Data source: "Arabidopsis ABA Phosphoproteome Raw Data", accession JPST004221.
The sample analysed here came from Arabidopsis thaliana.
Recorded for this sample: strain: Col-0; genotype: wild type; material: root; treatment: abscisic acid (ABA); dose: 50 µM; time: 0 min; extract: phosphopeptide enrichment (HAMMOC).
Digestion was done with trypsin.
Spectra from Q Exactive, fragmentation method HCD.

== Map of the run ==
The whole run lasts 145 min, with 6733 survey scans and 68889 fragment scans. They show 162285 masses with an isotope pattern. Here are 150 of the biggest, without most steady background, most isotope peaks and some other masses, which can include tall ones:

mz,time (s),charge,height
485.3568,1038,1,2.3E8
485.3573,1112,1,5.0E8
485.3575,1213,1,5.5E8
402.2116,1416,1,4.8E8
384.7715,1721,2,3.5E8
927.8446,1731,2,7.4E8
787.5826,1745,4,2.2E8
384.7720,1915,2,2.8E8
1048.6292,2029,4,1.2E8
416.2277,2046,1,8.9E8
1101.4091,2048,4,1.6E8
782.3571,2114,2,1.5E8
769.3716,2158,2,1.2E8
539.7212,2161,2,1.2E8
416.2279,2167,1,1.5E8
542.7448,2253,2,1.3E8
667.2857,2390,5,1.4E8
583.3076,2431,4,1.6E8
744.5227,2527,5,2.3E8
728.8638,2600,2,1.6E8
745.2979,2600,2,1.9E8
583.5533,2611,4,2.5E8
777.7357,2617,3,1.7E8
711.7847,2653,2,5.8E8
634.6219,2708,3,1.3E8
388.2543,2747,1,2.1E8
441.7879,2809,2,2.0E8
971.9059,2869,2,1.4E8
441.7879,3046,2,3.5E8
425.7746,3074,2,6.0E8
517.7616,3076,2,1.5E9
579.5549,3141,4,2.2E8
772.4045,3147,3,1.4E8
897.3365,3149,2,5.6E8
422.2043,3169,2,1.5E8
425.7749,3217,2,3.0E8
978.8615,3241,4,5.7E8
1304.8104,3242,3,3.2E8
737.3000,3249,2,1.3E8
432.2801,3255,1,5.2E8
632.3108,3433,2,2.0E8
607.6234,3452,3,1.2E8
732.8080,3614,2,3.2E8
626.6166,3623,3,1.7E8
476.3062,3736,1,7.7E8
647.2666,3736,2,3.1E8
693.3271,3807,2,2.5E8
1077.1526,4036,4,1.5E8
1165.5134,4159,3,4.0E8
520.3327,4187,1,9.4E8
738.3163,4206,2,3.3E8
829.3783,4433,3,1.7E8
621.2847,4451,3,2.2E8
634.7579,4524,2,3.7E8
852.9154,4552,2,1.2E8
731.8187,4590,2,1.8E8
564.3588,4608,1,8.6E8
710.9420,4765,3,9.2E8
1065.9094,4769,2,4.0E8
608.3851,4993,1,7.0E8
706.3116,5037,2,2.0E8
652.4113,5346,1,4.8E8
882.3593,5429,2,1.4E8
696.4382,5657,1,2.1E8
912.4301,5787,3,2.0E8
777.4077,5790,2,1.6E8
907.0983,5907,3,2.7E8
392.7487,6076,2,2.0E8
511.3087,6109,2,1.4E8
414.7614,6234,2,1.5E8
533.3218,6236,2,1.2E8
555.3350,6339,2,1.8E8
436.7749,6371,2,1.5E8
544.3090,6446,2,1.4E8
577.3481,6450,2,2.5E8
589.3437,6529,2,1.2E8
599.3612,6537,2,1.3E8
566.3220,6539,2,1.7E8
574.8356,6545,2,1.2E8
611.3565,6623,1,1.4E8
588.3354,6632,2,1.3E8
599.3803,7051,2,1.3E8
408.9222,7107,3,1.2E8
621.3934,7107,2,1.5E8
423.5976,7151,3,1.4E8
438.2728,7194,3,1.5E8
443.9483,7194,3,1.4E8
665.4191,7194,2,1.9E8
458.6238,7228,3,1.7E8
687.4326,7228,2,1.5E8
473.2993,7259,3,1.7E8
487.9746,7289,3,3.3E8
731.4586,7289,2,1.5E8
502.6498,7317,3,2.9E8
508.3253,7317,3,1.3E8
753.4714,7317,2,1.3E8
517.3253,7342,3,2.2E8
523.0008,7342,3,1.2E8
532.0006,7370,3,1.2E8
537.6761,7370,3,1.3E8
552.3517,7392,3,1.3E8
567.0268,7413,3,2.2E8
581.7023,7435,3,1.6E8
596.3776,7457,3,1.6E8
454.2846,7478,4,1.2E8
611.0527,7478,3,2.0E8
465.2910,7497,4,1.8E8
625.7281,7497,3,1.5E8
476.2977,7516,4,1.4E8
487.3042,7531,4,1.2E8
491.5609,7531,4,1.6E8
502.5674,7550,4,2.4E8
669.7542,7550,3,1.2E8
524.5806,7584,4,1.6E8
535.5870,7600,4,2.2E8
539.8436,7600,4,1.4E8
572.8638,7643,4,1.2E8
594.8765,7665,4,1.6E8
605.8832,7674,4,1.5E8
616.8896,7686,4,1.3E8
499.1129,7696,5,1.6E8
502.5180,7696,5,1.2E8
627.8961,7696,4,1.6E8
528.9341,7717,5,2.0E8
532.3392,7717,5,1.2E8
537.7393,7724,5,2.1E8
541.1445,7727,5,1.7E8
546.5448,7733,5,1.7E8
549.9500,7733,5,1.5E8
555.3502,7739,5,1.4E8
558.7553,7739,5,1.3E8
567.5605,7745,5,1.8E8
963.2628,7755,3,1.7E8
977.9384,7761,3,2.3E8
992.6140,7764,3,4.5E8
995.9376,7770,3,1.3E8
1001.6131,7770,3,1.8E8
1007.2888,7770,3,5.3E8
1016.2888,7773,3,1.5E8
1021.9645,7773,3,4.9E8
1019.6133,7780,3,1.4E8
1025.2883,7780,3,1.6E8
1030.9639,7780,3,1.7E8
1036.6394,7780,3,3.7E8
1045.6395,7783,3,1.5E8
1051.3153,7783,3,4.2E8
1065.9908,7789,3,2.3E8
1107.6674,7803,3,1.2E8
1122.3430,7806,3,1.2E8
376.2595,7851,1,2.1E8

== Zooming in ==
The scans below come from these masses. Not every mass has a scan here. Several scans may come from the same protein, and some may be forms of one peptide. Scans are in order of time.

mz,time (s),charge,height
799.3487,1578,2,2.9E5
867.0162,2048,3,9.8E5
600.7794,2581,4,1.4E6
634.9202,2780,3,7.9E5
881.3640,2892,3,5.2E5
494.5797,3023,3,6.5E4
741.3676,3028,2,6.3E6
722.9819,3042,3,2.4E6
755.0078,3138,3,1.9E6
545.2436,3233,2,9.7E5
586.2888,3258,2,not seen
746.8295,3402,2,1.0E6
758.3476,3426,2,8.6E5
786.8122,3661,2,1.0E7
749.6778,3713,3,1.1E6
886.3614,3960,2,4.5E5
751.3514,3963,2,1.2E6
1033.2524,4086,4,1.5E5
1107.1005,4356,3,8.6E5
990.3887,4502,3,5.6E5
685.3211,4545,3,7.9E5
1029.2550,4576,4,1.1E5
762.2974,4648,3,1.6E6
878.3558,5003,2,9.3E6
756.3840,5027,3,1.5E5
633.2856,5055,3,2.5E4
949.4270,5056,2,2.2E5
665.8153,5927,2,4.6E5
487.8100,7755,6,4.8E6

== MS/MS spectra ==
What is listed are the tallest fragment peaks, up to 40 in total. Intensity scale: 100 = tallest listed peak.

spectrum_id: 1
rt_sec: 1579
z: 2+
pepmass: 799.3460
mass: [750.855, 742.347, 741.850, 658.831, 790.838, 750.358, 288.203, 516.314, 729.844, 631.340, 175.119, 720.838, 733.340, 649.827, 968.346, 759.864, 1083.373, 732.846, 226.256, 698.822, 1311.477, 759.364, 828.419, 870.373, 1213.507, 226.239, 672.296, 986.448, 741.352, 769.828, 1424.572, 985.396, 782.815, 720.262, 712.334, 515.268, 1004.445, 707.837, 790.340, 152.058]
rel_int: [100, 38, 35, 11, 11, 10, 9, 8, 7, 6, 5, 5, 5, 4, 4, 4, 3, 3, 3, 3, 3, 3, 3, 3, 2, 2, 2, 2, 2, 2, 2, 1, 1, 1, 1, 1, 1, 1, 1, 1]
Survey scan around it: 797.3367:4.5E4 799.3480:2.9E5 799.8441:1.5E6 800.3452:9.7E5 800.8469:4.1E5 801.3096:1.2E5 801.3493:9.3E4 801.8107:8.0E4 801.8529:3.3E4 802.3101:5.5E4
Peak labels: 175.12: y1, 672.30: b6-H3PO4, 750.36: precursor-H3PO4++, 790.34: precursor-H2O++, 790.84: precursor-NH3++, 828.42: y7, 1424.57: y12-NH3
Peptide matches:
- RTEESS[Phospho]PEVNVDR	tentative, 45%
- RTEES[Phospho]SPEVNVDR	speculative, 10%
- something unlisted	tentative, 45%
Same sequence; the site is what is uncertain.
From: E3 ubiquitin-protein ligase HOS1 (HOS1, Q84JU6), if the peptide is right

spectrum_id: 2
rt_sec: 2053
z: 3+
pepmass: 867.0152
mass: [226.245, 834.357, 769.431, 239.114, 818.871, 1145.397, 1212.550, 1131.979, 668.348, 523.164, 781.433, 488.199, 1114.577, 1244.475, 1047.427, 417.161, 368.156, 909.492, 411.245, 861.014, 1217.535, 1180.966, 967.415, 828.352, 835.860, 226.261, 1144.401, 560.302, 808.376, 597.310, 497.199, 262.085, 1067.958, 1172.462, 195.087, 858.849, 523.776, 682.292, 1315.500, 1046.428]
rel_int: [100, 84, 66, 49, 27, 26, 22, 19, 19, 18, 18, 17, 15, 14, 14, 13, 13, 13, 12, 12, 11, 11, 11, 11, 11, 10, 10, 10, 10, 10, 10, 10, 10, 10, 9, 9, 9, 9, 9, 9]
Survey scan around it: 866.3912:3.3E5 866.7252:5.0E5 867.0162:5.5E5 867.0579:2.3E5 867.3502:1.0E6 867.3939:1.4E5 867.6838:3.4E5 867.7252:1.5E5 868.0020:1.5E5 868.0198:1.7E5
Peak labels: 239.11: b2, 368.16: b3, 411.25: y3, 497.20: b4, 523.78: y9++, 597.31: y5, 668.35: y6, 781.43: y7, 834.36: precursor-H3PO4+++, 861.01: precursor-H2O+++, 909.49: y8, 967.42: y17-H3PO4++, 1131.98: y20-H3PO4++, 1172.46: y20-NH3++, 1180.97: y20++
Peptide matches:
- THEEAS[Phospho]QDSDEDEHQLAADVHR	tentative, 50%
- THEEASQDS[Phospho]DEDEHQLAADVHR	tentative, 40%
Same sequence; the site is what is uncertain.
From: E3 ubiquitin-protein ligase HOS1 (HOS1, Q84JU6)

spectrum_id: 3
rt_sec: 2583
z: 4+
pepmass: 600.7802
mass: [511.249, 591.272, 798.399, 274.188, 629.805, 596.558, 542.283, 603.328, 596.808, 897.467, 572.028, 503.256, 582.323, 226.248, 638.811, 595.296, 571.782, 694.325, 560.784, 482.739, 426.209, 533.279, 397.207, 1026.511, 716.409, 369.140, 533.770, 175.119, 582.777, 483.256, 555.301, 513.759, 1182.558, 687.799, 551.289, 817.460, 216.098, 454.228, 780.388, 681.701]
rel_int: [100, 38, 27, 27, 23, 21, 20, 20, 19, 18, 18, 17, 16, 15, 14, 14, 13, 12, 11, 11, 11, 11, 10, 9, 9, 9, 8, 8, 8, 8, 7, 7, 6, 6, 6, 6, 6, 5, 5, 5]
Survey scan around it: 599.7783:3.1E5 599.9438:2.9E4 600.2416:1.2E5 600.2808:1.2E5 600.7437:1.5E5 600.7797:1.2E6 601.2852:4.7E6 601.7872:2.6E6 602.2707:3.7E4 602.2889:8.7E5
Peak labels: 175.12: y1, 216.10: internal-SQ, 454.23: y9++, 482.74: y10++, 483.26: b5, 511.25: y11++, 555.30: y5, 560.78: y12++, 582.32: b6, 595.30: y13-H3PO4++, 638.81: y14-H3PO4++, 687.80: y14++, 780.39: b8-H2O, 798.40: b8, 897.47: b9, 1026.51: b10, 1182.56: b12-H3PO4
Peptide matches:
- VPASQVSEVESS[Phospho]VGGGSAHHVGSR	good, 85%
- VPASQVSEVES[Phospho]SVGGGSAHHVGSR	speculative, 10%
Same sequence; the site is what is uncertain.
From: hypothetical protein (AT9943_LOCUS16103, A0A7G2F242)

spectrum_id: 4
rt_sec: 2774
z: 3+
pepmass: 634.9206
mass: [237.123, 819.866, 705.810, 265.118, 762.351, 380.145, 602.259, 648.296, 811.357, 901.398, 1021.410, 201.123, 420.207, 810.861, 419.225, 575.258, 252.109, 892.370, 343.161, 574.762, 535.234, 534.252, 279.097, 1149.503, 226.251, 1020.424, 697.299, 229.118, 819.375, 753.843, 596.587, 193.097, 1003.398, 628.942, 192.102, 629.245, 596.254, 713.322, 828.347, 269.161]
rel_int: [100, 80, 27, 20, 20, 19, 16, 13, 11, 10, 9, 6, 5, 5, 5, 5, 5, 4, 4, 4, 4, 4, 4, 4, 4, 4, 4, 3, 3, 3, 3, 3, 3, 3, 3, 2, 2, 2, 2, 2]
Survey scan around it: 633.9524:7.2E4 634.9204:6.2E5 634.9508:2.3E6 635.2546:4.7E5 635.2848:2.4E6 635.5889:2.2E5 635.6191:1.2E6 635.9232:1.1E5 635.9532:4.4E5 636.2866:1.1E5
Peak labels: 252.11: b2, 269.16: y2, 602.26: precursor-H3PO4+++, 629.25: precursor-NH3+++, 648.30: b5-H2O, 713.32: y8-H3PO4, 828.35: y9-H3PO4
Peptide matches:
- HNWDLSSHDGSS[Phospho]SGSHL	speculative, 20%
- HNWDLSSHDGS[Phospho]SSGSHL	speculative, 20%
- HNWDLSSHDGSSS[Phospho]GSHL	speculative, 20%
- HNWDLSSHDGSSSGS[Phospho]HL	speculative, 15%
- something unlisted	speculative, 25%
Same sequence; the site is what is uncertain.
From: Serine/threonine-protein kinase 12 (BHP, Q93Z30), if the peptide is right

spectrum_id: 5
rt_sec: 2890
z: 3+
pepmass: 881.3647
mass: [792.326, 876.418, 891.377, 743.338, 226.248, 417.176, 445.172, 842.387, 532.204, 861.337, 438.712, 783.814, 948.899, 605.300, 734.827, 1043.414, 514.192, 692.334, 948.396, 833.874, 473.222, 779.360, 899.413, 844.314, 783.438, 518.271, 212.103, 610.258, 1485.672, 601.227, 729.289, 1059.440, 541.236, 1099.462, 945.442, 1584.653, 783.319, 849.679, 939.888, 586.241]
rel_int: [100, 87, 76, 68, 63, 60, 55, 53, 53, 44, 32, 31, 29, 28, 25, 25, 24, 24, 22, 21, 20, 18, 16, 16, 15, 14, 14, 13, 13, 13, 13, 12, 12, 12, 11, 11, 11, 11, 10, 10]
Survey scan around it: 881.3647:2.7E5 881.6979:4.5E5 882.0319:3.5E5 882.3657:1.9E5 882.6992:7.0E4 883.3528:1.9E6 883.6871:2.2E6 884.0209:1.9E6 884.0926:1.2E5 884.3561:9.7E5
Peak labels: 212.10: internal-NP, 417.18: a4, 438.71: y8++, 445.17: b4, 473.22: y9-H3PO4++, 514.19: b5-H2O, 518.27: y4, 532.20: b5, 541.24: internal-PNSNQ, 586.24: y10++, 601.23: b6-H2O, 605.30: y5, 692.33: y6, 729.29: b7-H2O, 743.34: y14-H3PO4++, 779.36: y7, 783.32: y14-H2O++, 783.81: y14-NH3++, 792.33: y14++, 842.39: y16-H3PO4++, 844.31: b8-NH3, 861.34: b8, 876.42: y8, 891.38: y16++, 899.41: y17-H3PO4++, 939.89: y17-NH3++, 945.44: y9-H3PO4, 948.40: y17++, 948.90: y17++ iso1, 1043.41: y9, 1059.44: b10, 1099.46: y20++, 1485.67: y14-H3PO4
Peptide matches:
- [Gln->pyro-Glu]-QEGFSSQNPTPNSNQS[Phospho]PSSSSQQR	firm, 99%
From: Probable transcriptional regulator SLK1 (SLK1, Q0WVM7)

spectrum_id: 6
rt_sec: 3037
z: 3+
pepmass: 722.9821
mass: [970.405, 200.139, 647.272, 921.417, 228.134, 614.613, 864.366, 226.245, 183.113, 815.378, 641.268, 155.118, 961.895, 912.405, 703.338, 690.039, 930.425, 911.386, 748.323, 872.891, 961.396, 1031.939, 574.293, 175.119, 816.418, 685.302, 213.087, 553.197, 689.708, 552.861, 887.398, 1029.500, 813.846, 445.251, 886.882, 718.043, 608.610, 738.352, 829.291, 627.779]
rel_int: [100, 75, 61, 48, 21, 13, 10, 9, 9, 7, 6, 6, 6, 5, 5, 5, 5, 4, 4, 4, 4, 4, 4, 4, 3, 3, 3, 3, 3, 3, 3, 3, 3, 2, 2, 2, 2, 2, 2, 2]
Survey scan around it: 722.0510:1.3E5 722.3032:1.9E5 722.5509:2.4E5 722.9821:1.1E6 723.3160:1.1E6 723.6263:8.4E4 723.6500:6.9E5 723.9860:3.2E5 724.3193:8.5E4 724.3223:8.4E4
Peak labels: 175.12: y1, 200.14: a2, 213.09: internal-PD, 228.13: b2, 445.25: y4, 574.29: y5, 627.78: y10++, 647.27: y16+++, 703.34: y6, 813.85: y13++, 815.38: y14-H3PO4++, 816.42: y7, 864.37: y14++, 872.89: y15-H3PO4++, 921.42: y16-H3PO4++, 961.40: y16-H2O++, 961.90: y16-NH3++, 970.41: y16++
Peptide matches:
- NLPDTNEERS[Phospho]DIEENGVR	firm, 98%
From: hypothetical protein (AT9943_LOCUS16103, A0A7G2F242)

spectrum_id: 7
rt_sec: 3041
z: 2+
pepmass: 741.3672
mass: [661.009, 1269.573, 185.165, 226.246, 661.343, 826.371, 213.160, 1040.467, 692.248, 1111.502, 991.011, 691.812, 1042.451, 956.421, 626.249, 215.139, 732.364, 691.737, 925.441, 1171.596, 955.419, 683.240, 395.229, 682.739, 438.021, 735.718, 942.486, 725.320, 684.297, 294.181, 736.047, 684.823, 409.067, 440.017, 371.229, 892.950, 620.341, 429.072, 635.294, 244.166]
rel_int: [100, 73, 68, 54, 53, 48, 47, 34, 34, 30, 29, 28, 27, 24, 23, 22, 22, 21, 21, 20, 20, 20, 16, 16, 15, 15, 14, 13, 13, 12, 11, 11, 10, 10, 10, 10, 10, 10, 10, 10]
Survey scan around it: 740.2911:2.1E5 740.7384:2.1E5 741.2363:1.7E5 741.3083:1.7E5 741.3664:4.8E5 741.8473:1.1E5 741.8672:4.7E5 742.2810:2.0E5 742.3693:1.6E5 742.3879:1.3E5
Peak labels: 185.17: a2, 213.16: b2, 244.17: y2, 371.23: b4, 626.25: y5, 635.29: y12++, 684.82: y13++, 725.32: y6, 732.36: precursor-H2O++, 826.37: y7, 925.44: y8, 942.49: y9-H3PO4, 1040.47: y9, 1111.50: y10, 1171.60: y12-H3PO4, 1269.57: y12
Peptide matches:
- IVGTADVTVSQS[Phospho]PK	good, 90%
- IVGTADVTVS[Phospho]QSPK	speculative, 10%
Same sequence; the site is what is uncertain.
From: hypothetical protein (AT9943_LOCUS16103, A0A7G2F242)

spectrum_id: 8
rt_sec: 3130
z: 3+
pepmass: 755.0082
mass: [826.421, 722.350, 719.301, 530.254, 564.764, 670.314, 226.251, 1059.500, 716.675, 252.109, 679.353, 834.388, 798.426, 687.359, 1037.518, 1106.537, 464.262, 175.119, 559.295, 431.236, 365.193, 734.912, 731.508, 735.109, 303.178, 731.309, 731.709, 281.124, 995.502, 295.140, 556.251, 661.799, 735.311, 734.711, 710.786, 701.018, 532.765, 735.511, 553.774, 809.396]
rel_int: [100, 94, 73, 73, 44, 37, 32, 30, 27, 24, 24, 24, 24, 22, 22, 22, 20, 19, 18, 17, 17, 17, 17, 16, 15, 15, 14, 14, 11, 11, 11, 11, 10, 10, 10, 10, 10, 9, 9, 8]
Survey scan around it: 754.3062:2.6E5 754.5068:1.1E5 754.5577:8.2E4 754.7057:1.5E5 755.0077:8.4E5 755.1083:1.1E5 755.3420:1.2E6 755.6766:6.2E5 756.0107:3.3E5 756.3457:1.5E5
Peak labels: 175.12: y1, 252.11: b2, 303.18: y2, 365.19: b3, 431.24: y3, 464.26: b4, 530.25: y8++, 553.77: b11-H3PO4++, 559.30: y4, 564.76: y9-H3PO4++, 679.35: b7, 687.36: y5, 710.79: y11-NH3++, 719.30: y11++, 722.35: precursor-H3PO4+++, 798.43: a8, 809.40: b8-NH3, 826.42: b8, 834.39: y6, 995.50: y8-CH4SO, 1037.52: b10, 1059.50: y8, 1106.54: b11-H3PO4
Peptide matches:
- HNLVTGGFPNS[Phospho]PQM[Oxidation]QQQQR	firm, 99%
From: Probable transcriptional regulator SLK1 (SLK1, Q0WVM7)

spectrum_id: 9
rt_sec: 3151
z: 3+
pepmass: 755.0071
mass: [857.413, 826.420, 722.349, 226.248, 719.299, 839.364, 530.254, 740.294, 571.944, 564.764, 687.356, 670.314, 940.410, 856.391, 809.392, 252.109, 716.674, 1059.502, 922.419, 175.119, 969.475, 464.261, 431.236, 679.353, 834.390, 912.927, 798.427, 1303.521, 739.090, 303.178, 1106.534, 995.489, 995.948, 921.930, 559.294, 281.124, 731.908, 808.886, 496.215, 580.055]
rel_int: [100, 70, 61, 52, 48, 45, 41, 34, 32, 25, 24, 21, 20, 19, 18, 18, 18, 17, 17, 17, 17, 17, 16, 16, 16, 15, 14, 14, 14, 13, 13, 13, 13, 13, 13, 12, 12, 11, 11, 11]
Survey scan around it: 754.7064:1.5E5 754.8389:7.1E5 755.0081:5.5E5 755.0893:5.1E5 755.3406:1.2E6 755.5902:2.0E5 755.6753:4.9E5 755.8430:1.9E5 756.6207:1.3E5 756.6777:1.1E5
The same precursor as scan 8 and at about the same time. Shared peaks include that scan's y2, y3, y4, y5, y6, y8, y8++ and y11++.
Peak labels: 175.12: y1, 252.11: b2, 303.18: y2, 431.24: y3, 464.26: b4, 530.25: y8++, 559.29: y4, 564.76: y9-H3PO4++, 679.35: b7, 687.36: y5, 719.30: y11++, 722.35: precursor-H3PO4+++, 798.43: a8, 809.39: b8-NH3, 826.42: b8, 834.39: y6, 1059.50: y8, 1106.53: b11-H3PO4
Peptide matches:
- HNLVTGGFPNS[Phospho]PQM[Oxidation]QQQQR	firm, 99%
From: Probable transcriptional regulator SLK1 (SLK1, Q0WVM7)
Probable co-eluting peptide: DGSSHQGAVTSM[Oxidation]EPNEGTFVLHNENNTK/4 at m/z 754.84, with 740.29: b8, 839.36: b9, 856.39: y7, 940.41: b10, 969.48: y8, 1303.52: b13

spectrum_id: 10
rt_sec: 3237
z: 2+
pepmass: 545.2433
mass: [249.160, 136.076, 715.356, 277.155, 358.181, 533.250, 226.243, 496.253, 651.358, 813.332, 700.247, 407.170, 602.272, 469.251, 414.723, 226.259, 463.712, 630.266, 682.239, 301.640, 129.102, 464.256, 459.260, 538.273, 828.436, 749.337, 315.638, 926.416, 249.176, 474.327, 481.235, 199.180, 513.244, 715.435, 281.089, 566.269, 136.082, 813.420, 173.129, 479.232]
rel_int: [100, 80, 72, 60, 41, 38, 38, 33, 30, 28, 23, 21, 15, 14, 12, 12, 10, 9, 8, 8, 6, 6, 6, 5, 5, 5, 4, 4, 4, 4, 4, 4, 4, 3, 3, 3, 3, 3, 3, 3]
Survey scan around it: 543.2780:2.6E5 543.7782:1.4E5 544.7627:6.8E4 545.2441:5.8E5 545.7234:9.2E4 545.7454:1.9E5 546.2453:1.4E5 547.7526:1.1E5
Peak labels: 136.08: imm(Y), 249.16: a2, 277.16: b2, 281.09: internal-LS[Phospho], 301.64: y5-H3PO4++, 358.18: y6-H3PO4++, 407.17: y6++, 414.72: y7-H3PO4++, 459.26: b4-H3PO4, 463.71: y7++, 469.25: y4-CH4SO, 496.25: precursor-H3PO4++, 513.24: precursor-CH4SO++, 533.25: y4, 602.27: y5-H3PO4, 682.24: y5-H2O, 700.25: y5, 715.36: y6-H3PO4, 749.34: y6-CH4SO, 813.33: y6, 828.44: y7-H3PO4, 926.42: y7
Peptide matches:
- YLLS[Phospho]PNM[Oxidation]R	firm, 99%
From: DNA-directed RNA polymerase II subunit RPB1 (NRPB1, P18616)

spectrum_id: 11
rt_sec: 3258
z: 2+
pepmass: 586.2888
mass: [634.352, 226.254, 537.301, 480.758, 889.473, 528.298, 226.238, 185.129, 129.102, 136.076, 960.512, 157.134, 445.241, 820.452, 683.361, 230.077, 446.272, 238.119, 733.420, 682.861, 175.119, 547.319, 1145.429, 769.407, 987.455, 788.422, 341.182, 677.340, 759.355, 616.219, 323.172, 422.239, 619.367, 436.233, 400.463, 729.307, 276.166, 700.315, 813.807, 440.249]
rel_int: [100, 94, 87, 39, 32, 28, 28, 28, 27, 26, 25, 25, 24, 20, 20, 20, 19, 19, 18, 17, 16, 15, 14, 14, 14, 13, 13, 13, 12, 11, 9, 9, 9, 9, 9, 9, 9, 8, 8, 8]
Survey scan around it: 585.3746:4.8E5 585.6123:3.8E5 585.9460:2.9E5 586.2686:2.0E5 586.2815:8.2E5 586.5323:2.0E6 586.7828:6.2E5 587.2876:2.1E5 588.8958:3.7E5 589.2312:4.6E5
Peak labels: 157.13: a2, 175.12: y1, 185.13: b2, 276.17: y2, 341.18: b4-H3PO4, 440.25: b5-H3PO4, 445.24: y9-H3PO4++, 446.27: y4, 480.76: y10-H3PO4++, 537.30: precursor-H3PO4++, 547.32: y5, 634.35: y6, 733.42: y7, 820.45: y8, 889.47: y9-H3PO4, 960.51: y10-H3PO4, 987.46: y9
Peptide matches:
- LAS[Phospho]SVSTGITR	good, 95%
From: Respiratory burst oxidase homolog protein A (RBOHA, O81209)

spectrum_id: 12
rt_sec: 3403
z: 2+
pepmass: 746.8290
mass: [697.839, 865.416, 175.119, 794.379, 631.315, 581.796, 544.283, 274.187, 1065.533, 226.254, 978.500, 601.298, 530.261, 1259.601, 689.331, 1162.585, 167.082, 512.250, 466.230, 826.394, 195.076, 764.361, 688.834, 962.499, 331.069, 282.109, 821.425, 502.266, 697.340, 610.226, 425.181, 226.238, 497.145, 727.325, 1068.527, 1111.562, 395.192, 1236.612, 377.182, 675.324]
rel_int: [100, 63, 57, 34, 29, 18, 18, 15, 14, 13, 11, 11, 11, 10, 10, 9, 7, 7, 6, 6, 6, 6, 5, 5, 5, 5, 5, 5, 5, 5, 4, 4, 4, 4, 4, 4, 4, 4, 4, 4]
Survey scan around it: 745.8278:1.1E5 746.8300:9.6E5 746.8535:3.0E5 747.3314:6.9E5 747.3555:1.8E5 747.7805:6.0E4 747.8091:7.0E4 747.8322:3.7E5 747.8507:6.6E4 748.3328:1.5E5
Peak labels: 175.12: y1, 331.07: b2, 497.15: b4-H2O, 530.26: b5-H3PO4, 544.28: y5, 581.80: y11++, 601.30: b6-H3PO4, 610.23: b5-H2O, 631.32: y6, 697.84: precursor-H3PO4++, 764.36: b7-H3PO4, 794.38: y7, 865.42: y8, 978.50: y9, 1065.53: y10, 1162.59: y11
Peptide matches:
- YS[Phospho]PSIAYSPSNAR	firm, 99%
From: DNA-directed RNA polymerase II subunit RPB1 (NRPB1, P18616)

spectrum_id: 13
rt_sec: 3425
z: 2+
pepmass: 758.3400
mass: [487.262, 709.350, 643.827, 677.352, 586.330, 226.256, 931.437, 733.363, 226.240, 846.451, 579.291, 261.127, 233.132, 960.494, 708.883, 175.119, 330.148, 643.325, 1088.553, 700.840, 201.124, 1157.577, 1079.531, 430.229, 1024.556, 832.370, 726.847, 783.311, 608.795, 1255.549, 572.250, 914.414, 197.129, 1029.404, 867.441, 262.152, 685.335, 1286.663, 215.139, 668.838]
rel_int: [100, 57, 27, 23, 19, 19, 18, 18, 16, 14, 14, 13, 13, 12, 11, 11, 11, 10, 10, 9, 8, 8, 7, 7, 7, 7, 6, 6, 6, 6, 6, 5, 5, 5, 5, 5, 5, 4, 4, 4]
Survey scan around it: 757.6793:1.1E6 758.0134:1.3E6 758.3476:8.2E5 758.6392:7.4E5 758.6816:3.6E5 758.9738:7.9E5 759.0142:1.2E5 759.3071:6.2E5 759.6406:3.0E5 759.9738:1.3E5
Peak labels: 175.12: y1, 197.13: b2-CH4SO, 233.13: a2, 261.13: b2, 262.15: y2, 330.15: b3-H3PO4, 487.26: y4, 572.25: b5-H3PO4, 579.29: y10-H3PO4++, 586.33: y5, 685.34: b6-H3PO4, 709.35: precursor-H3PO4++, 733.36: y6, 783.31: b6, 832.37: b7-H3PO4, 846.45: y7, 931.44: b8-H3PO4, 960.49: y8, 1024.56: y9-CH4SO, 1088.55: y9, 1157.58: y10-H3PO4, 1255.55: y10
Peptide matches:
- M[Oxidation]LS[Phospho]QNLM[Oxidation]VPQSR	firm, 99%
From: Respiratory burst oxidase homolog protein A (RBOHA, O81209)

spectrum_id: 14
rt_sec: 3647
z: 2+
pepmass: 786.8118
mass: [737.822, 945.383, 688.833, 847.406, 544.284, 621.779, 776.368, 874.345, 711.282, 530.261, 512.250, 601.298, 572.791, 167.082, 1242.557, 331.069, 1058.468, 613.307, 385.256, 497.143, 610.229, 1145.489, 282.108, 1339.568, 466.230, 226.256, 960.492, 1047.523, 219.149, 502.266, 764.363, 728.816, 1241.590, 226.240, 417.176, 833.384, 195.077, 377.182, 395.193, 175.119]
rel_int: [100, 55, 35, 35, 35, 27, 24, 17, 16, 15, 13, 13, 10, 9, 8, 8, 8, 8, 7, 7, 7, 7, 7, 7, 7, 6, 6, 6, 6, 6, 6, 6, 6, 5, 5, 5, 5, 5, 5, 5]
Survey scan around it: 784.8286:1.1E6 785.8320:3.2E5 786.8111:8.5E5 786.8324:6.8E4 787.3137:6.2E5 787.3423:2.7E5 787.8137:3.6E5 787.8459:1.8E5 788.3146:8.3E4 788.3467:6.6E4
Compared with scan 12, this peptide measures about 79.97 Da heavier. Recurring here: that scan's b2, y1 and y5. Shifted by that mass: scan 12's y6 to 711.28, y7 to 874.35, y8 to 945.38, y9 to 1058.47, y10 to 1145.49.
Peak labels: 175.12: y1, 331.07: b2, 417.18: b4-H3PO4, 497.14: b4-H2O, 530.26: b5-H3PO4, 544.28: y5, 572.79: y11-H3PO4++, 601.30: b6-H3PO4, 610.23: b5-H2O, 613.31: y6-H3PO4, 621.78: y11++, 711.28: y6, 737.82: precursor-H3PO4++, 764.36: b7-H3PO4, 776.37: y7-H3PO4, 847.41: y8-H3PO4, 874.35: y7, 945.38: y8, 960.49: y9-H3PO4, 1047.52: y10-H3PO4, 1058.47: y9, 1145.49: y10, 1242.56: y11
Peptide matches:
- YS[Phospho]PSIAYS[Phospho]PSNAR	firm, 98%
From: DNA-directed RNA polymerase II subunit RPB1 (NRPB1, P18616)

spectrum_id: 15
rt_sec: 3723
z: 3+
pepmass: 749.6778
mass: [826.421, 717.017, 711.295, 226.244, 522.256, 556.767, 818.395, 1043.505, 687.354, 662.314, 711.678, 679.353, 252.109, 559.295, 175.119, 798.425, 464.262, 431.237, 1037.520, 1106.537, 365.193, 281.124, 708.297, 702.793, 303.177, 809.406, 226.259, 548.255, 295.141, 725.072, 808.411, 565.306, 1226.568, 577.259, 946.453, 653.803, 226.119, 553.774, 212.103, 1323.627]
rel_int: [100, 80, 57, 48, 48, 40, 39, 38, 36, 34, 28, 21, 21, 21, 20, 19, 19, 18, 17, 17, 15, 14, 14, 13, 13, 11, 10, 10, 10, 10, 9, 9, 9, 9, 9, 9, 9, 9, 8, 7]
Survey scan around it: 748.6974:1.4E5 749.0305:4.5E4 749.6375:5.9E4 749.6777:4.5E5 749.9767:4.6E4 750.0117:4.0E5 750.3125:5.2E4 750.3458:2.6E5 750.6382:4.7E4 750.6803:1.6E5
Relative to scan 9, the neutral mass is about 15.99 Da lighter. Shared peaks include scan 9's b4, b7, b8, y1, y2, y3, y4 and y5. Moved by the same mass, divided by the ion's charge: scan 9's y6 to 818.40, y8 to 1043.51, y8++ to 522.26.
Peak labels: 175.12: y1, 212.10: internal-PN, 226.12: internal-PQ, 252.11: b2, 303.18: y2, 365.19: b3, 431.24: y3, 464.26: b4, 522.26: y8++, 553.77: b11-H3PO4++, 556.77: y9-H3PO4++, 559.30: y4, 565.31: b5, 679.35: b7, 687.35: y5, 702.79: y11-NH3++, 717.02: precursor-H3PO4+++, 798.43: a8, 808.41: b8-H2O, 818.40: y6, 826.42: b8, 946.45: y7, 1037.52: b10, 1043.51: y8, 1106.54: b11-H3PO4, 1226.57: y10-H3PO4, 1323.63: y11-H3PO4
Peptide matches:
- HNLVTGGFPNS[Phospho]PQMQQQQR	firm, 99%
From: Probable transcriptional regulator SLK1 (SLK1, Q0WVM7)

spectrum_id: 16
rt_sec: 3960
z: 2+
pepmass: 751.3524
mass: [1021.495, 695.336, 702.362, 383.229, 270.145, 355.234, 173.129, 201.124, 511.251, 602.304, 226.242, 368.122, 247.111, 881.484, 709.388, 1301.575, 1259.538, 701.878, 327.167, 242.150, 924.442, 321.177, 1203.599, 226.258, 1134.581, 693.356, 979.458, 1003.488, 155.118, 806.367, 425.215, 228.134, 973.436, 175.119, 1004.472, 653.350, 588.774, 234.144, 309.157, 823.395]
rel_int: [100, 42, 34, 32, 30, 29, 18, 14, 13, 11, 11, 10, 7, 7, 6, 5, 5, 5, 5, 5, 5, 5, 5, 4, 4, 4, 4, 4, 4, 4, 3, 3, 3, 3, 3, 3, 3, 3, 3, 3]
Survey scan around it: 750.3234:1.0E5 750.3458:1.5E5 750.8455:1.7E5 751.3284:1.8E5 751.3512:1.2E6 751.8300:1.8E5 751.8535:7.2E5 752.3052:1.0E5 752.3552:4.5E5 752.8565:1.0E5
Peak labels: 173.13: a2, 201.12: b2, 234.14: y2, 270.15: b3-H3PO4, 309.16: internal-PTQ-H2O, 321.18: y3, 327.17: internal-PTQ, 368.12: b3, 383.23: b4-H3PO4, 511.25: y9++, 602.30: y11-H3PO4++, 695.34: y6, 702.36: precursor-H3PO4++, 709.39: b7-H3PO4, 806.37: y7-NH3, 823.40: y7, 924.44: y8, 1003.49: y9-H2O, 1004.47: y9-NH3, 1021.50: y9, 1134.58: y10, 1203.60: y11-H3PO4, 1301.58: y11
Peptide matches:
- SIS[Phospho]LPTQPNYSSK	firm, 99%
From: E3 ubiquitin-protein ligase HOS1 (HOS1, Q84JU6)

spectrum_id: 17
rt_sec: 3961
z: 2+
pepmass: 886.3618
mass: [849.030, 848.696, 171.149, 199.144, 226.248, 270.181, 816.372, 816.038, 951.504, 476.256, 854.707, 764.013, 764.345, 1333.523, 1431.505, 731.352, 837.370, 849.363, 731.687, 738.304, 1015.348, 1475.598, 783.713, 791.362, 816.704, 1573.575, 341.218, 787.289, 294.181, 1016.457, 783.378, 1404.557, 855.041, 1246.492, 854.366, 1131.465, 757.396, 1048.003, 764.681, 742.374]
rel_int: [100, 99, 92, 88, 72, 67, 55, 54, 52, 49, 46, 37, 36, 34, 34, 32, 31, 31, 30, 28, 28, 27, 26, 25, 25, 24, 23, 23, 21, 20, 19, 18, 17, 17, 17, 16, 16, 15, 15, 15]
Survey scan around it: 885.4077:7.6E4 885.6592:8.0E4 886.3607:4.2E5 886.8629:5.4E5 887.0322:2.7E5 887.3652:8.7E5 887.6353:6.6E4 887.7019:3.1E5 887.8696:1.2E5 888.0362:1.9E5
Peak labels: 171.15: a2, 199.14: b2, 270.18: b3, 294.18: y2, 341.22: b4, 738.30: y13-H3PO4++, 787.29: y13++, 837.37: precursor-H3PO4++, 854.37: precursor-CH4SO++, 1015.35: y7, 1131.47: y9-H3PO4, 1246.49: y10-H3PO4, 1333.52: y11-H3PO4, 1404.56: y12-H3PO4, 1431.51: y11, 1475.60: y13-H3PO4, 1573.58: y13
Peptide matches:
- VVAASDDVS[Phospho]DM[Oxidation]EYFK	firm, 99%
From: hypothetical protein (AT9943_LOCUS16103, A0A7G2F242)

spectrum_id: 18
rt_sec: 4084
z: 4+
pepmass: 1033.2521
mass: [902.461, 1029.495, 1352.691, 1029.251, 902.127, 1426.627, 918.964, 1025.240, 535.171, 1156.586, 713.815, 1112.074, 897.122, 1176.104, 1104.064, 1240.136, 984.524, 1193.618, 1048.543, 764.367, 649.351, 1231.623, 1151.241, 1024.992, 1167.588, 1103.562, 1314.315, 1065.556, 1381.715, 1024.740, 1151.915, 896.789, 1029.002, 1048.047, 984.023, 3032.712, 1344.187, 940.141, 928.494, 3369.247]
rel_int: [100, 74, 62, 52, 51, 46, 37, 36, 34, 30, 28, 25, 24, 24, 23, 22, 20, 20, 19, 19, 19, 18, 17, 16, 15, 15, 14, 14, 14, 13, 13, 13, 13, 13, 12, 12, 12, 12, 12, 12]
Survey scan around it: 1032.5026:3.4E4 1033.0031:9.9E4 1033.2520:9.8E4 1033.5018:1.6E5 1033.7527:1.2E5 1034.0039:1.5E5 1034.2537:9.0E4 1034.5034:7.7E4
Peak labels: 535.17: b4, 713.82: b13++, 902.13: y21+++, 902.46: y21+++ iso1, 928.49: y7, 940.14: y22+++, 984.02: y15++, 984.52: y15++ iso1, 1029.00: precursor-NH3++++, 1029.25: precursor-NH3++++ iso1, 1029.50: precursor-NH3++++ iso2, 1048.05: y16++, 1048.54: y8-NH3, 1065.56: y8, 1103.56: y17-NH3++, 1104.06: y17-NH3++ iso1, 1112.07: y17++, 1156.59: y29+++, 1167.59: y18-NH3++, 1176.10: y18++, 1193.62: y9, 1231.62: y19-NH3++, 1240.14: y19++, 1314.32: y33+++, 1344.19: y21-NH3++, 1352.69: y21++, 1426.63: b13
Peptide matches:
- [Acetyl]-M[Oxidation]EDTKPPLGGNNNPQQQQQQQQLLYQHQLQQQQR	good, 90%
From: Glutamine-rich protein (At5g17510, Q9LF51)

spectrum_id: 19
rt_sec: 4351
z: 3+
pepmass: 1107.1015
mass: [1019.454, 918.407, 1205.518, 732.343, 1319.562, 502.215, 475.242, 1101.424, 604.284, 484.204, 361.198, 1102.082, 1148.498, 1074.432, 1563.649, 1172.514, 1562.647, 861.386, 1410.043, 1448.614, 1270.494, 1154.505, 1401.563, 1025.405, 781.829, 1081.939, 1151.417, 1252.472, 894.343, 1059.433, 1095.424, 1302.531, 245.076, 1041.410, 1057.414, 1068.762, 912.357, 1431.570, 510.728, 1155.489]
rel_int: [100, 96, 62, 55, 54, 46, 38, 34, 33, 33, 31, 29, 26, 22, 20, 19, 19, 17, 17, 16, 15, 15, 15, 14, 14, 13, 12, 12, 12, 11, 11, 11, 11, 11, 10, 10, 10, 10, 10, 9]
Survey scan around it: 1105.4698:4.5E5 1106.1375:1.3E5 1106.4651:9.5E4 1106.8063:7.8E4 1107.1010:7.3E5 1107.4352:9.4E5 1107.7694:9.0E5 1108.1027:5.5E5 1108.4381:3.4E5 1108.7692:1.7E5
Peak labels: 245.08: b2, 361.20: y2, 475.24: y3, 484.20: b4-H2O, 502.22: b4, 604.28: y4, 732.34: y5, 781.83: y13++, 861.39: y6, 912.36: b8-H3PO4, 918.41: y7, 1019.45: y8, 1025.41: y17++, 1059.43: b9-H3PO4, 1074.43: precursor-H3PO4+++, 1081.94: y18++, 1101.42: precursor-NH3+++, 1148.50: y9, 1155.49: y19++, 1172.51: b10-H3PO4, 1205.52: y10, 1252.47: b10-H2O, 1270.49: b10, 1302.53: y11-NH3, 1319.56: y11, 1431.57: y12-NH3, 1448.61: y12, 1562.65: y13, 1563.65: y13 iso1
Peptide matches:
- EDKEPS[Phospho]EDFLNDEENENGETGEQENWR	firm, 99%
From: Glutamine-rich protein (At5g17510, Q9LF51)

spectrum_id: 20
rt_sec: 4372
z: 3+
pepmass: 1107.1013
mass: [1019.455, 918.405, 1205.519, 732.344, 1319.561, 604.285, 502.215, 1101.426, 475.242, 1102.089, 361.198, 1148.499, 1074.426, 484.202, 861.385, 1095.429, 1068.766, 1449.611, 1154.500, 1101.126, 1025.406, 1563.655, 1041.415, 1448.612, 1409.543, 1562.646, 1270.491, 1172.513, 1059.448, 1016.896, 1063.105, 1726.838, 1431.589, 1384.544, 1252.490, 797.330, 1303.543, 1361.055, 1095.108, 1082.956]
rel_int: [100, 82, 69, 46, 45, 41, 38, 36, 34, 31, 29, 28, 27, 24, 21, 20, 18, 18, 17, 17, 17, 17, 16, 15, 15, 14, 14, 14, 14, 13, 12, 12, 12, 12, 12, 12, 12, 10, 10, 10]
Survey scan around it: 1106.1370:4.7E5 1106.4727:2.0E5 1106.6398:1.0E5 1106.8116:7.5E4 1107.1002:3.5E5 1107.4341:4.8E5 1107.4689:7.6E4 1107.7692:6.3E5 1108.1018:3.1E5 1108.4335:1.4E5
Same precursor as scan 19 and at about the same time. The peaks in common include scan 19's y7, y8, y9, y10, y11, y12, y13 and y17++.
Peak labels: 361.20: y2, 475.24: y3, 484.20: b4-H2O, 502.22: b4, 604.29: y4, 732.34: y5, 797.33: b7-H3PO4, 861.39: y6, 918.41: y7, 1016.90: y17-NH3++, 1019.46: y8, 1025.41: y17++, 1101.43: precursor-NH3+++, 1148.50: y9, 1172.51: b10-H3PO4, 1205.52: y10, 1252.49: b10-H2O, 1270.49: b10, 1319.56: y11, 1384.54: b11, 1409.54: y23++, 1431.59: y12-NH3, 1448.61: y12, 1449.61: y12 iso1, 1562.65: y13, 1563.66: y13 iso1
Peptide matches:
- EDKEPS[Phospho]EDFLNDEENENGETGEQENWR	firm, 99%
From: Glutamine-rich protein (At5g17510, Q9LF51)

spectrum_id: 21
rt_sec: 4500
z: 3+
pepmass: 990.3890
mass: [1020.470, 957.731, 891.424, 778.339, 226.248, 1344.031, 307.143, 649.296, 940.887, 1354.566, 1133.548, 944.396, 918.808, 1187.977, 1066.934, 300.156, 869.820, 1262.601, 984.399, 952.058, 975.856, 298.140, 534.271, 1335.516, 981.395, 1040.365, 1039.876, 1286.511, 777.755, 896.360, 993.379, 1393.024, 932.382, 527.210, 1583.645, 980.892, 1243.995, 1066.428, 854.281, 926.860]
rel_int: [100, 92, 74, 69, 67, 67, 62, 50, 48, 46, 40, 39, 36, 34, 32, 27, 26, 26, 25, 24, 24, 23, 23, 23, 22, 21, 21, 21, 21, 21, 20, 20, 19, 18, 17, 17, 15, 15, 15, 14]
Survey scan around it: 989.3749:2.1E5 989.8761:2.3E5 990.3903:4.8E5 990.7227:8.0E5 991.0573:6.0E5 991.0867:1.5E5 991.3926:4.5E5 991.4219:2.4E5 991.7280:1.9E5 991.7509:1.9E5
Peak labels: 300.16: b3, 307.14: y2, 534.27: y4, 649.30: y5, 778.34: y6, 854.28: b14++, 869.82: b15-H3PO4++, 891.42: y7, 918.81: b15++, 944.40: y15++, 957.73: precursor-H3PO4+++, 984.40: precursor-H2O+++, 1020.47: y8, 1039.88: b17++, 1066.43: y17++, 1066.93: y17++ iso1, 1133.55: y9, 1187.98: y19++, 1262.60: y10, 1286.51: y21-H3PO4++, 1335.52: y21++, 1344.03: y22-H3PO4++, 1393.02: y22++
Peptide matches:
- AIDS[Phospho]QNEDEDHDEEEIELEDNIC[Carbamidomethyl]K	firm, 99%
From: AAA-ATPase At5g57480 (At5g57480, Q9FKM3)

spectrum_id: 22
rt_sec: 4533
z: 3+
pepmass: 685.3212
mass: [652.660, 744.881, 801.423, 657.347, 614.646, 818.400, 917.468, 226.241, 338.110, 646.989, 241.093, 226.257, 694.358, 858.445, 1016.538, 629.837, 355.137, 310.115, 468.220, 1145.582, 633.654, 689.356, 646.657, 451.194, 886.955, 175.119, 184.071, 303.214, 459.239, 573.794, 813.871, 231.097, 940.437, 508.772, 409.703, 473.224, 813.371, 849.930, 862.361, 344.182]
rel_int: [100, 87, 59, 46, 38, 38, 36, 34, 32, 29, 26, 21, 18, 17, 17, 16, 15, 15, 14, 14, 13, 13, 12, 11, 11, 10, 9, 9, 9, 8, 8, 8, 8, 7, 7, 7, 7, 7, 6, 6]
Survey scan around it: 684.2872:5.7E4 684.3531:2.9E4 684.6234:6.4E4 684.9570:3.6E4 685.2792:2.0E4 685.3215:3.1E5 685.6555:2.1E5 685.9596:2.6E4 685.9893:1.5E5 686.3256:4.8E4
Peak labels: 175.12: y1, 184.07: b3-H3PO4, 231.10: internal-TE, 241.09: b4-H3PO4, 303.21: y2, 344.18: internal-LTE, 355.14: b5-H3PO4, 409.70: y6++, 459.24: y7++, 468.22: b6-H3PO4, 473.22: internal-TELE, 508.77: y8++, 629.84: y10++, 652.66: precursor-H3PO4+++, 689.36: y5, 694.36: y11++, 744.88: y12++, 801.42: y13++, 818.40: y6, 849.93: y14-NH3++, 858.45: y14++, 886.96: y15++, 917.47: y7, 1016.54: y8, 1145.58: y9
Peptide matches:
- GGS[Phospho]GNLTELEVVEEQEKR	firm, 99%
From: AAA-ATPase At5g57480 (At5g57480, Q9FKM3)

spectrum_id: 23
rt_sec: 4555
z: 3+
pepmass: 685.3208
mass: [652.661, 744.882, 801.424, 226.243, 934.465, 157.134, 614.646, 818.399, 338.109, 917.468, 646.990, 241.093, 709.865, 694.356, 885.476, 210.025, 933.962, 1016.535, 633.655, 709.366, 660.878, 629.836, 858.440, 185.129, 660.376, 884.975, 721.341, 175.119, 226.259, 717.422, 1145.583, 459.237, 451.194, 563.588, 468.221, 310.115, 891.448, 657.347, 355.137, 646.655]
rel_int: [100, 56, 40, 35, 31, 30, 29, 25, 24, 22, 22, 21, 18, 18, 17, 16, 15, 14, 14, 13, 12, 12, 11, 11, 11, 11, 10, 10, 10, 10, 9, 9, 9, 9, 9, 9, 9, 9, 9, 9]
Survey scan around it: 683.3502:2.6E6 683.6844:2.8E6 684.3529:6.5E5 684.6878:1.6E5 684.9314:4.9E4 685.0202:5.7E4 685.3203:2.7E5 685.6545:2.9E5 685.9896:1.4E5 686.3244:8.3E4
The same precursor as scan 22 and at about the same time. Shared peaks include scan 22's y7++, y8, y9, y10++, y11++, y12++, y13++ and y14++.
Peak labels: 175.12: y1, 241.09: b4-H3PO4, 355.14: b5-H3PO4, 459.24: y7++, 468.22: b6-H3PO4, 629.84: y10++, 652.66: precursor-H3PO4+++, 694.36: y11++, 744.88: y12++, 801.42: y13++, 818.40: y6, 858.44: y14++, 917.47: y7, 1016.54: y8, 1145.58: y9
Peptide matches:
- GGS[Phospho]GNLTELEVVEEQEKR	firm, 99%
From: AAA-ATPase At5g57480 (At5g57480, Q9FKM3)

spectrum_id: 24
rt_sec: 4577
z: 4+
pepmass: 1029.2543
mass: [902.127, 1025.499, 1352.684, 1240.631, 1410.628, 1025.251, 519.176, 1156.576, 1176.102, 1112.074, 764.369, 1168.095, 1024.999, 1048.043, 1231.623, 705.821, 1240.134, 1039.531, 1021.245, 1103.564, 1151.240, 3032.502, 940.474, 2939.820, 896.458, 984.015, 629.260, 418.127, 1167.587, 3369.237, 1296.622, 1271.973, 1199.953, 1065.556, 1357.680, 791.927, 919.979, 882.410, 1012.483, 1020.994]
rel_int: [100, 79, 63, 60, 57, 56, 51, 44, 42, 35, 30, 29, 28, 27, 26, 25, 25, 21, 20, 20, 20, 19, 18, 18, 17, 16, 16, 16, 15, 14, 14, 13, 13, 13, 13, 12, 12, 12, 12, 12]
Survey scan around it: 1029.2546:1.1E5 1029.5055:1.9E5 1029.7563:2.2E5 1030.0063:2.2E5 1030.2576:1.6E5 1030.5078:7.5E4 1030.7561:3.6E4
Compared with scan 18, the neutral mass is about 15.99 Da lighter. Recurring here: scan 18's y15++, y16++, y17++, y18++, y19++, y21++, y21+++ and y29+++. Moved by the same mass, divided by the ion's charge: scan 18's b4 to 519.18, b13 to 1410.63, b13++ to 705.82.
Peak labels: 418.13: b3, 519.18: b4, 629.26: b5-H2O, 705.82: b13++, 791.93: y12++, 882.41: b16++, 902.13: y21+++, 919.98: y14++, 984.02: y15++, 1025.00: precursor-NH3++++, 1025.25: precursor-NH3++++ iso1, 1025.50: precursor-NH3++++ iso2, 1039.53: y16-NH3++, 1048.04: y16++, 1065.56: y8, 1103.56: y17-NH3++, 1112.07: y17++, 1156.58: y29+++, 1167.59: y18-NH3++, 1168.10: y18-NH3++ iso1, 1176.10: y18++, 1231.62: y19-NH3++, 1240.13: y19++, 1240.63: y19++ iso1, 1352.68: y21++, 1410.63: b13
Peptide matches:
- [Acetyl]-MEDTKPPLGGNNNPQQQQQQQQLLYQHQLQQQQR	good, 90%
From: Glutamine-rich protein (At5g17510, Q9LF51)

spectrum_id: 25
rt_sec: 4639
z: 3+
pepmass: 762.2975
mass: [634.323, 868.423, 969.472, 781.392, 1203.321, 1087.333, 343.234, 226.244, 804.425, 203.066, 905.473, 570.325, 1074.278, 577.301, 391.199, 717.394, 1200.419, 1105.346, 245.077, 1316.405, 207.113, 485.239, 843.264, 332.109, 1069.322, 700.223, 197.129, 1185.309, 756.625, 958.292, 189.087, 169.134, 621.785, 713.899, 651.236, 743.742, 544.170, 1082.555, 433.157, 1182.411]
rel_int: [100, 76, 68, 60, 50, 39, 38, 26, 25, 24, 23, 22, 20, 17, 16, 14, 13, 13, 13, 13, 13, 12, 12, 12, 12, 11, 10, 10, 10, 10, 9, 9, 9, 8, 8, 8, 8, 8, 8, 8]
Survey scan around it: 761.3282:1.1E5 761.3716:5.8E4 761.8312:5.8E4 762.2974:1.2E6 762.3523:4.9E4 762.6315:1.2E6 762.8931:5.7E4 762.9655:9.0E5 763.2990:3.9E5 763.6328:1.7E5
Peak labels: 169.13: internal-PV-CO, 189.09: internal-TS, 197.13: internal-PV, 203.07: b2, 245.08: internal-DE, 332.11: b3, 343.23: y3, 391.20: y7++, 433.16: b4, 485.24: y9++, 570.33: y6-CH4SO, 577.30: y5, 634.32: y6, 717.39: y7-CH4SO, 756.63: precursor-NH3+++, 781.39: y7, 804.43: y8-CH4SO, 868.42: y8, 905.47: y9-CH4SO, 969.47: y9, 1074.28: b9, 1082.56: y10, 1105.35: b10-H3PO4, 1185.31: b10-H2O, 1203.32: b10, 1316.41: b11
Peptide matches:
- SDETS[Phospho]DDEDELTSFGSM[Oxidation]PVK	good, 90%
- SDET[Phospho]SDDEDELTSFGSM[Oxidation]PVK	speculative, 5%
Same sequence; the site is what is uncertain.
From: E3 ubiquitin-protein ligase HOS1 (HOS1, Q84JU6)

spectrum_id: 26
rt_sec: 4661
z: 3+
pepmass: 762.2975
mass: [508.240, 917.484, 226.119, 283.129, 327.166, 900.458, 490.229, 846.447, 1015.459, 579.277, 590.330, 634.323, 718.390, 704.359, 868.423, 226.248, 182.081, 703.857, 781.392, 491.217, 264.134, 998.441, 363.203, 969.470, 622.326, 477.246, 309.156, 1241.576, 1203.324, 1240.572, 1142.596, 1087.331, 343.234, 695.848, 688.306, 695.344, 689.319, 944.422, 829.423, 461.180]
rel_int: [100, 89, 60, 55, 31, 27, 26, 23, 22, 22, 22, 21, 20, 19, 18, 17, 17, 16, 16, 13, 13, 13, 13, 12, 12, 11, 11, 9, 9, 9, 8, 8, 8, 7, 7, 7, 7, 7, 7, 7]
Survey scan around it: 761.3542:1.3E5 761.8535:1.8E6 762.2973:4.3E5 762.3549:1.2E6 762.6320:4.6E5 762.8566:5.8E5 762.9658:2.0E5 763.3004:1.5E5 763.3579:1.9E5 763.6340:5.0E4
The same precursor as scan 25 and at about the same time. A modification may sit on another residue here, which would move the fragments between the two sites. The peaks in common include scan 25's b10, y3, y6, y7, y8 and y9.
Peak labels: 309.16: y6-NH3++, 343.23: y3, 634.32: y6, 781.39: y7, 868.42: y8, 969.47: y9, 1203.32: b10
Peptide matches:
- S[Phospho]DETSDDEDELTSFGSM[Oxidation]PVK	tentative, 55%
- SDETS[Phospho]DDEDELTSFGSM[Oxidation]PVK	speculative, 20%
- SDET[Phospho]SDDEDELTSFGSM[Oxidation]PVK	speculative, 15%
Same sequence; the site is what is uncertain.
From: E3 ubiquitin-protein ligase HOS1 (HOS1, Q84JU6)

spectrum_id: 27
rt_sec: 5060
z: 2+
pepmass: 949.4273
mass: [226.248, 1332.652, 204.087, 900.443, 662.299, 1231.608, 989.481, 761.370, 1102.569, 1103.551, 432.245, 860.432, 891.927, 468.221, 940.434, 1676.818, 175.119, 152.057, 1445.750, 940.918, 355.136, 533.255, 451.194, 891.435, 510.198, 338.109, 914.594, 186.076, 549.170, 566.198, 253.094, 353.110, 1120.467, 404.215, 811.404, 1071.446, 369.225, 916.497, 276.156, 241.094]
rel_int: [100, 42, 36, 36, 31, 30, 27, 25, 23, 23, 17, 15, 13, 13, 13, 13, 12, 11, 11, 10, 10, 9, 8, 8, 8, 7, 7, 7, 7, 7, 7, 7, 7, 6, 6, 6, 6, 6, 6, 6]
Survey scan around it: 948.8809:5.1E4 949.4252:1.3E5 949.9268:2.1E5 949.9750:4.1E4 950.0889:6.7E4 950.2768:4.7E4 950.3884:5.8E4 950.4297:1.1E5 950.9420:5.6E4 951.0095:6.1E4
Relative to scan 23, the neutral mass is about 156.10 Da lighter. Moved by the same mass: scan 23's y6 to 662.30 (y5 here), y7 to 761.37 (y6 here), y8 to 860.43 (y7 here), y9 to 989.48 (y8 here).
Peak labels: 241.09: b4-H3PO4, 276.16: y2, 355.14: b5-H3PO4, 404.22: y3, 468.22: b6-H3PO4, 533.26: y4, 549.17: b6-NH3, 566.20: b6, 662.30: y5, 761.37: y6, 811.40: b9-H3PO4, 860.43: y7, 900.44: precursor-H3PO4++, 940.92: precursor-NH3++, 989.48: y8, 1102.57: y9, 1120.47: b11-NH3, 1231.61: y10, 1332.65: y11, 1445.75: y12
Peptide matches:
- GGS[Phospho]GNLTELEVVEEQEK	firm, 99%
From: AAA-ATPase At5g57480 (At5g57480, Q9FKM3)

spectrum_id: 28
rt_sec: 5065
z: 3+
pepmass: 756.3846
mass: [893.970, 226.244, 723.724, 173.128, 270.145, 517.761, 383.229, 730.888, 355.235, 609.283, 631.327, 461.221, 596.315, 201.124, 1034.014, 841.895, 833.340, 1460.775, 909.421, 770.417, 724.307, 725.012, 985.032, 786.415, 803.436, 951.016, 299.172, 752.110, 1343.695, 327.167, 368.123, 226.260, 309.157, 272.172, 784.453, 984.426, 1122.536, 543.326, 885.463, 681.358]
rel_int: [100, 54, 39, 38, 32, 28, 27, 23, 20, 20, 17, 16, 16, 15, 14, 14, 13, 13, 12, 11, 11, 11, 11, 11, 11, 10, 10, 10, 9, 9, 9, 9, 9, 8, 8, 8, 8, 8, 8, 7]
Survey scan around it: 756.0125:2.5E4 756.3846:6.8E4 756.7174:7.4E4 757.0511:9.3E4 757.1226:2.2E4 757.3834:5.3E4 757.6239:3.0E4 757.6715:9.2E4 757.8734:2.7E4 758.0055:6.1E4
Against scan 16, this peptide measures about 765.44 Da heavier. Recurring here: that scan's b2 and b3. Moved by the same mass, divided by the ion's charge: that scan's y6 to 1460.78 (y13 here), y9++ to 893.97 (y16++ here).
Peak labels: 173.13: a2, 201.12: b2, 270.15: b3-H3PO4, 309.16: internal-PTQ-H2O, 327.17: internal-PTQ, 368.12: b3, 383.23: b4-H3PO4, 723.72: precursor-H3PO4+++, 730.89: y13++, 784.45: y7, 786.42: y14-NH3++, 885.46: y16-NH3++, 893.97: y16++, 985.03: y18-H3PO4++, 1034.01: y18++, 1460.78: y13
Peptide matches:
- SIS[Phospho]LPTQPNYSSKPVQEALK	good, 90%
From: E3 ubiquitin-protein ligase HOS1 (HOS1, Q84JU6)

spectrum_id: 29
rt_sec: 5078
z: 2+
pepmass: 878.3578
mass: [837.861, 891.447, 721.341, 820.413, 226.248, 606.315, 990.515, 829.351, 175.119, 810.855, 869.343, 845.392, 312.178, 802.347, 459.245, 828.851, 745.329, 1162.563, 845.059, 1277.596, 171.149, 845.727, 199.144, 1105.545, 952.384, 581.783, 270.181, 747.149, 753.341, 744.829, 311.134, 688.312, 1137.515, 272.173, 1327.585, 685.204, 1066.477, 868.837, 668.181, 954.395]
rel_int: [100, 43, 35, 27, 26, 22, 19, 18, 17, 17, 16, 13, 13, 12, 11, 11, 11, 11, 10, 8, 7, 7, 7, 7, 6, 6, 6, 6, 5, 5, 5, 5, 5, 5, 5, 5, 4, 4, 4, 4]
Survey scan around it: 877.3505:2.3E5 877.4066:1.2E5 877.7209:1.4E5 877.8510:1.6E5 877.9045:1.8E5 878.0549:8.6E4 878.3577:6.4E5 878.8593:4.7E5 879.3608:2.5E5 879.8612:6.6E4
Peak labels: 171.15: a2, 199.14: b2, 270.18: b3, 869.34: precursor-H2O++
Peptide matches:
- VVAASDDVS[Phospho]DMEYFK	speculative, 25%
- VVAAS[Phospho]DDVSDMEYFK	speculative, 20%
- VVAASDDVSDMEY[Phospho]FK	speculative, 10%
- something unlisted	tentative, 45%
Same sequence; the site is what is uncertain.
From: hypothetical protein (AT9943_LOCUS16103, A0A7G2F242), if the peptide is right

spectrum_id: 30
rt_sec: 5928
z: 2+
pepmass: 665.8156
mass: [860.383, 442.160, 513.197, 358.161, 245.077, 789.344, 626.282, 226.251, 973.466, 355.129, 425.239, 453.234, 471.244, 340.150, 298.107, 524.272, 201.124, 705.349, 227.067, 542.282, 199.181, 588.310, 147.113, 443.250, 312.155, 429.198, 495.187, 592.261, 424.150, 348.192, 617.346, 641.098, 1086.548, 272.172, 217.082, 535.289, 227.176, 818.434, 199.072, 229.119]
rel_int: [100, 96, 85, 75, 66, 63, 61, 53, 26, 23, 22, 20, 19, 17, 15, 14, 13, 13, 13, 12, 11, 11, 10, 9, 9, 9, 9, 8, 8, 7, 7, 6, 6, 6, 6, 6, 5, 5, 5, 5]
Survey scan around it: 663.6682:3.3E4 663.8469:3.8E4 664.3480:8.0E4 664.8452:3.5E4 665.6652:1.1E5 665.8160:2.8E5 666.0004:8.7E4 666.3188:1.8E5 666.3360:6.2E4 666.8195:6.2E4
Peak labels: 147.11: y1, 199.18: internal-LI-CO, 201.12: internal-DL-CO, 217.08: a2, 227.07: b2-H2O, 227.18: internal-LI, 229.12: internal-DL, 245.08: b2, 298.11: y2, 340.15: b3-H2O, 348.19: internal-IAY, 355.13: y3, 358.16: b3, 424.15: y4-H2O, 442.16: y4, 443.25: a4, 453.23: b4-H2O, 471.24: b4, 495.19: y5-H2O, 513.20: y5, 524.27: b5-H2O, 542.28: b5, 626.28: y6, 705.35: b6, 789.34: y7, 818.43: b7, 860.38: y8, 973.47: y9, 1086.55: y10
Peptide matches:
- EDLIAYLASGC[Trioxidation]K	good, 90%
From: Glutamate--cysteine ligase, chloroplastic (GSH1, P46309)

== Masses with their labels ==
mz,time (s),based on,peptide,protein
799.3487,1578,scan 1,RTEESS[Phospho]PEVNVDR (only a guess),"HOS1, if the peptide is right"
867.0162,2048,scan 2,THEEAS[Phospho]QDSDEDEHQLAADVHR (site uncertain),HOS1
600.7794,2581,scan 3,VPASQVSEVESS[Phospho]VGGGSAHHVGSR (site uncertain),hypothetical protein (A0A7G2F242)
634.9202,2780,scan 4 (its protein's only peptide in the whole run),HNWDLSSHDGSS[Phospho]SGSHL (only a guess),"BHP, if the peptide is right (rests on one peptide)"
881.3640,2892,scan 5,[Gln->pyro-Glu]-QEGFSSQNPTPNSNQS[Phospho]PSSSSQQR,SLK1
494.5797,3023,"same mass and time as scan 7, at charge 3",IVGTADVTVSQS[Phospho]PK (site uncertain),hypothetical protein (A0A7G2F242)
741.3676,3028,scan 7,IVGTADVTVSQS[Phospho]PK (site uncertain),hypothetical protein (A0A7G2F242)
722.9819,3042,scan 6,NLPDTNEERS[Phospho]DIEENGVR,hypothetical protein (A0A7G2F242)
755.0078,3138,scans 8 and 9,HNLVTGGFPNS[Phospho]PQM[Oxidation]QQQQR,SLK1
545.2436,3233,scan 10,YLLS[Phospho]PNM[Oxidation]R,NRPB1
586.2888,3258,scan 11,LAS[Phospho]SVSTGITR,RBOHA
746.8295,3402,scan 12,YS[Phospho]PSIAYSPSNAR,NRPB1
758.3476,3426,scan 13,M[Oxidation]LS[Phospho]QNLM[Oxidation]VPQSR,RBOHA
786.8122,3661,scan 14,YS[Phospho]PSIAYS[Phospho]PSNAR,NRPB1
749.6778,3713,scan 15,HNLVTGGFPNS[Phospho]PQMQQQQR,SLK1
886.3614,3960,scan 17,VVAASDDVS[Phospho]DM[Oxidation]EYFK,hypothetical protein (A0A7G2F242)
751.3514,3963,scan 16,SIS[Phospho]LPTQPNYSSK,HOS1
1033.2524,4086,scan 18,[Acetyl]-M[Oxidation]EDTKPPLGGNNNPQQQQQQQQLLYQHQLQQQQR,Glutamine-rich protein (Q9LF51)
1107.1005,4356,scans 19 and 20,EDKEPS[Phospho]EDFLNDEENENGETGEQENWR,Glutamine-rich protein (Q9LF51)
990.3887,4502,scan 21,AIDS[Phospho]QNEDEDHDEEEIELEDNIC[Carbamidomethyl]K,At5g57480
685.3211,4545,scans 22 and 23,GGS[Phospho]GNLTELEVVEEQEKR,At5g57480
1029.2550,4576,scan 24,[Acetyl]-MEDTKPPLGGNNNPQQQQQQQQLLYQHQLQQQQR,Glutamine-rich protein (Q9LF51)
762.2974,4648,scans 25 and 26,SDETS[Phospho]DDEDELTSFGSM[Oxidation]PVK (site uncertain),HOS1
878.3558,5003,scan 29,VVAASDDVS[Phospho]DMEYFK (only a guess),"hypothetical protein (A0A7G2F242), if the peptide is right"
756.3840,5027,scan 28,SIS[Phospho]LPTQPNYSSKPVQEALK,HOS1
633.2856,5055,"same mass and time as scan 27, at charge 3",GGS[Phospho]GNLTELEVVEEQEK,At5g57480
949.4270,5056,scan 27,GGS[Phospho]GNLTELEVVEEQEK,At5g57480
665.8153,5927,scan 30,EDLIAYLASGC[Trioxidation]K,GSH1
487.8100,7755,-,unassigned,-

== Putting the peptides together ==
- Scans 2, 16, 25, 26 and 28: 4 peptides of E3 ubiquitin-protein ligase HOS1 (HOS1, Q84JU6). These scans cover residues 15-34, 120-141 and 898-917 of its 927 residues. Scan 1 may belong here too.
- Scans 3, 6, 7 and 17: 4 peptides of hypothetical protein (AT9943_LOCUS16103, A0A7G2F242). These scans cover residues 163-186, 276-289, 639-653 and 1012-1029 of its 1261 residues. Scan 29 may belong here too.
- Scans 5, 8, 9 and 15: 2 peptides of Probable transcriptional regulator SLK1 (SLK1, Q0WVM7). These scans cover residues 584-626 of its 748 residues.
- Scans 10, 12 and 14: 2 peptides of DNA-directed RNA polymerase II subunit RPB1 (NRPB1, P18616). These scans cover residues 1511-1518 and 1733-1745 of its 1839 residues.
- Scans 11 and 13: 2 peptides of Respiratory burst oxidase homolog protein A (RBOHA, O81209). These scans cover residues 95-105 and 313-324 of its 902 residues.
- Scans 18, 19, 20 and 24: 2 peptides of Glutamine-rich protein (At5g17510, Q9LF51). These scans cover residues 1-34 and 333-359 of its 369 residues.
- Scans 21, 22, 23 and 27: 3 peptides of AAA-ATPase At5g57480 (At5g57480, Q9FKM3). These scans cover residues 475-516 of its 520 residues.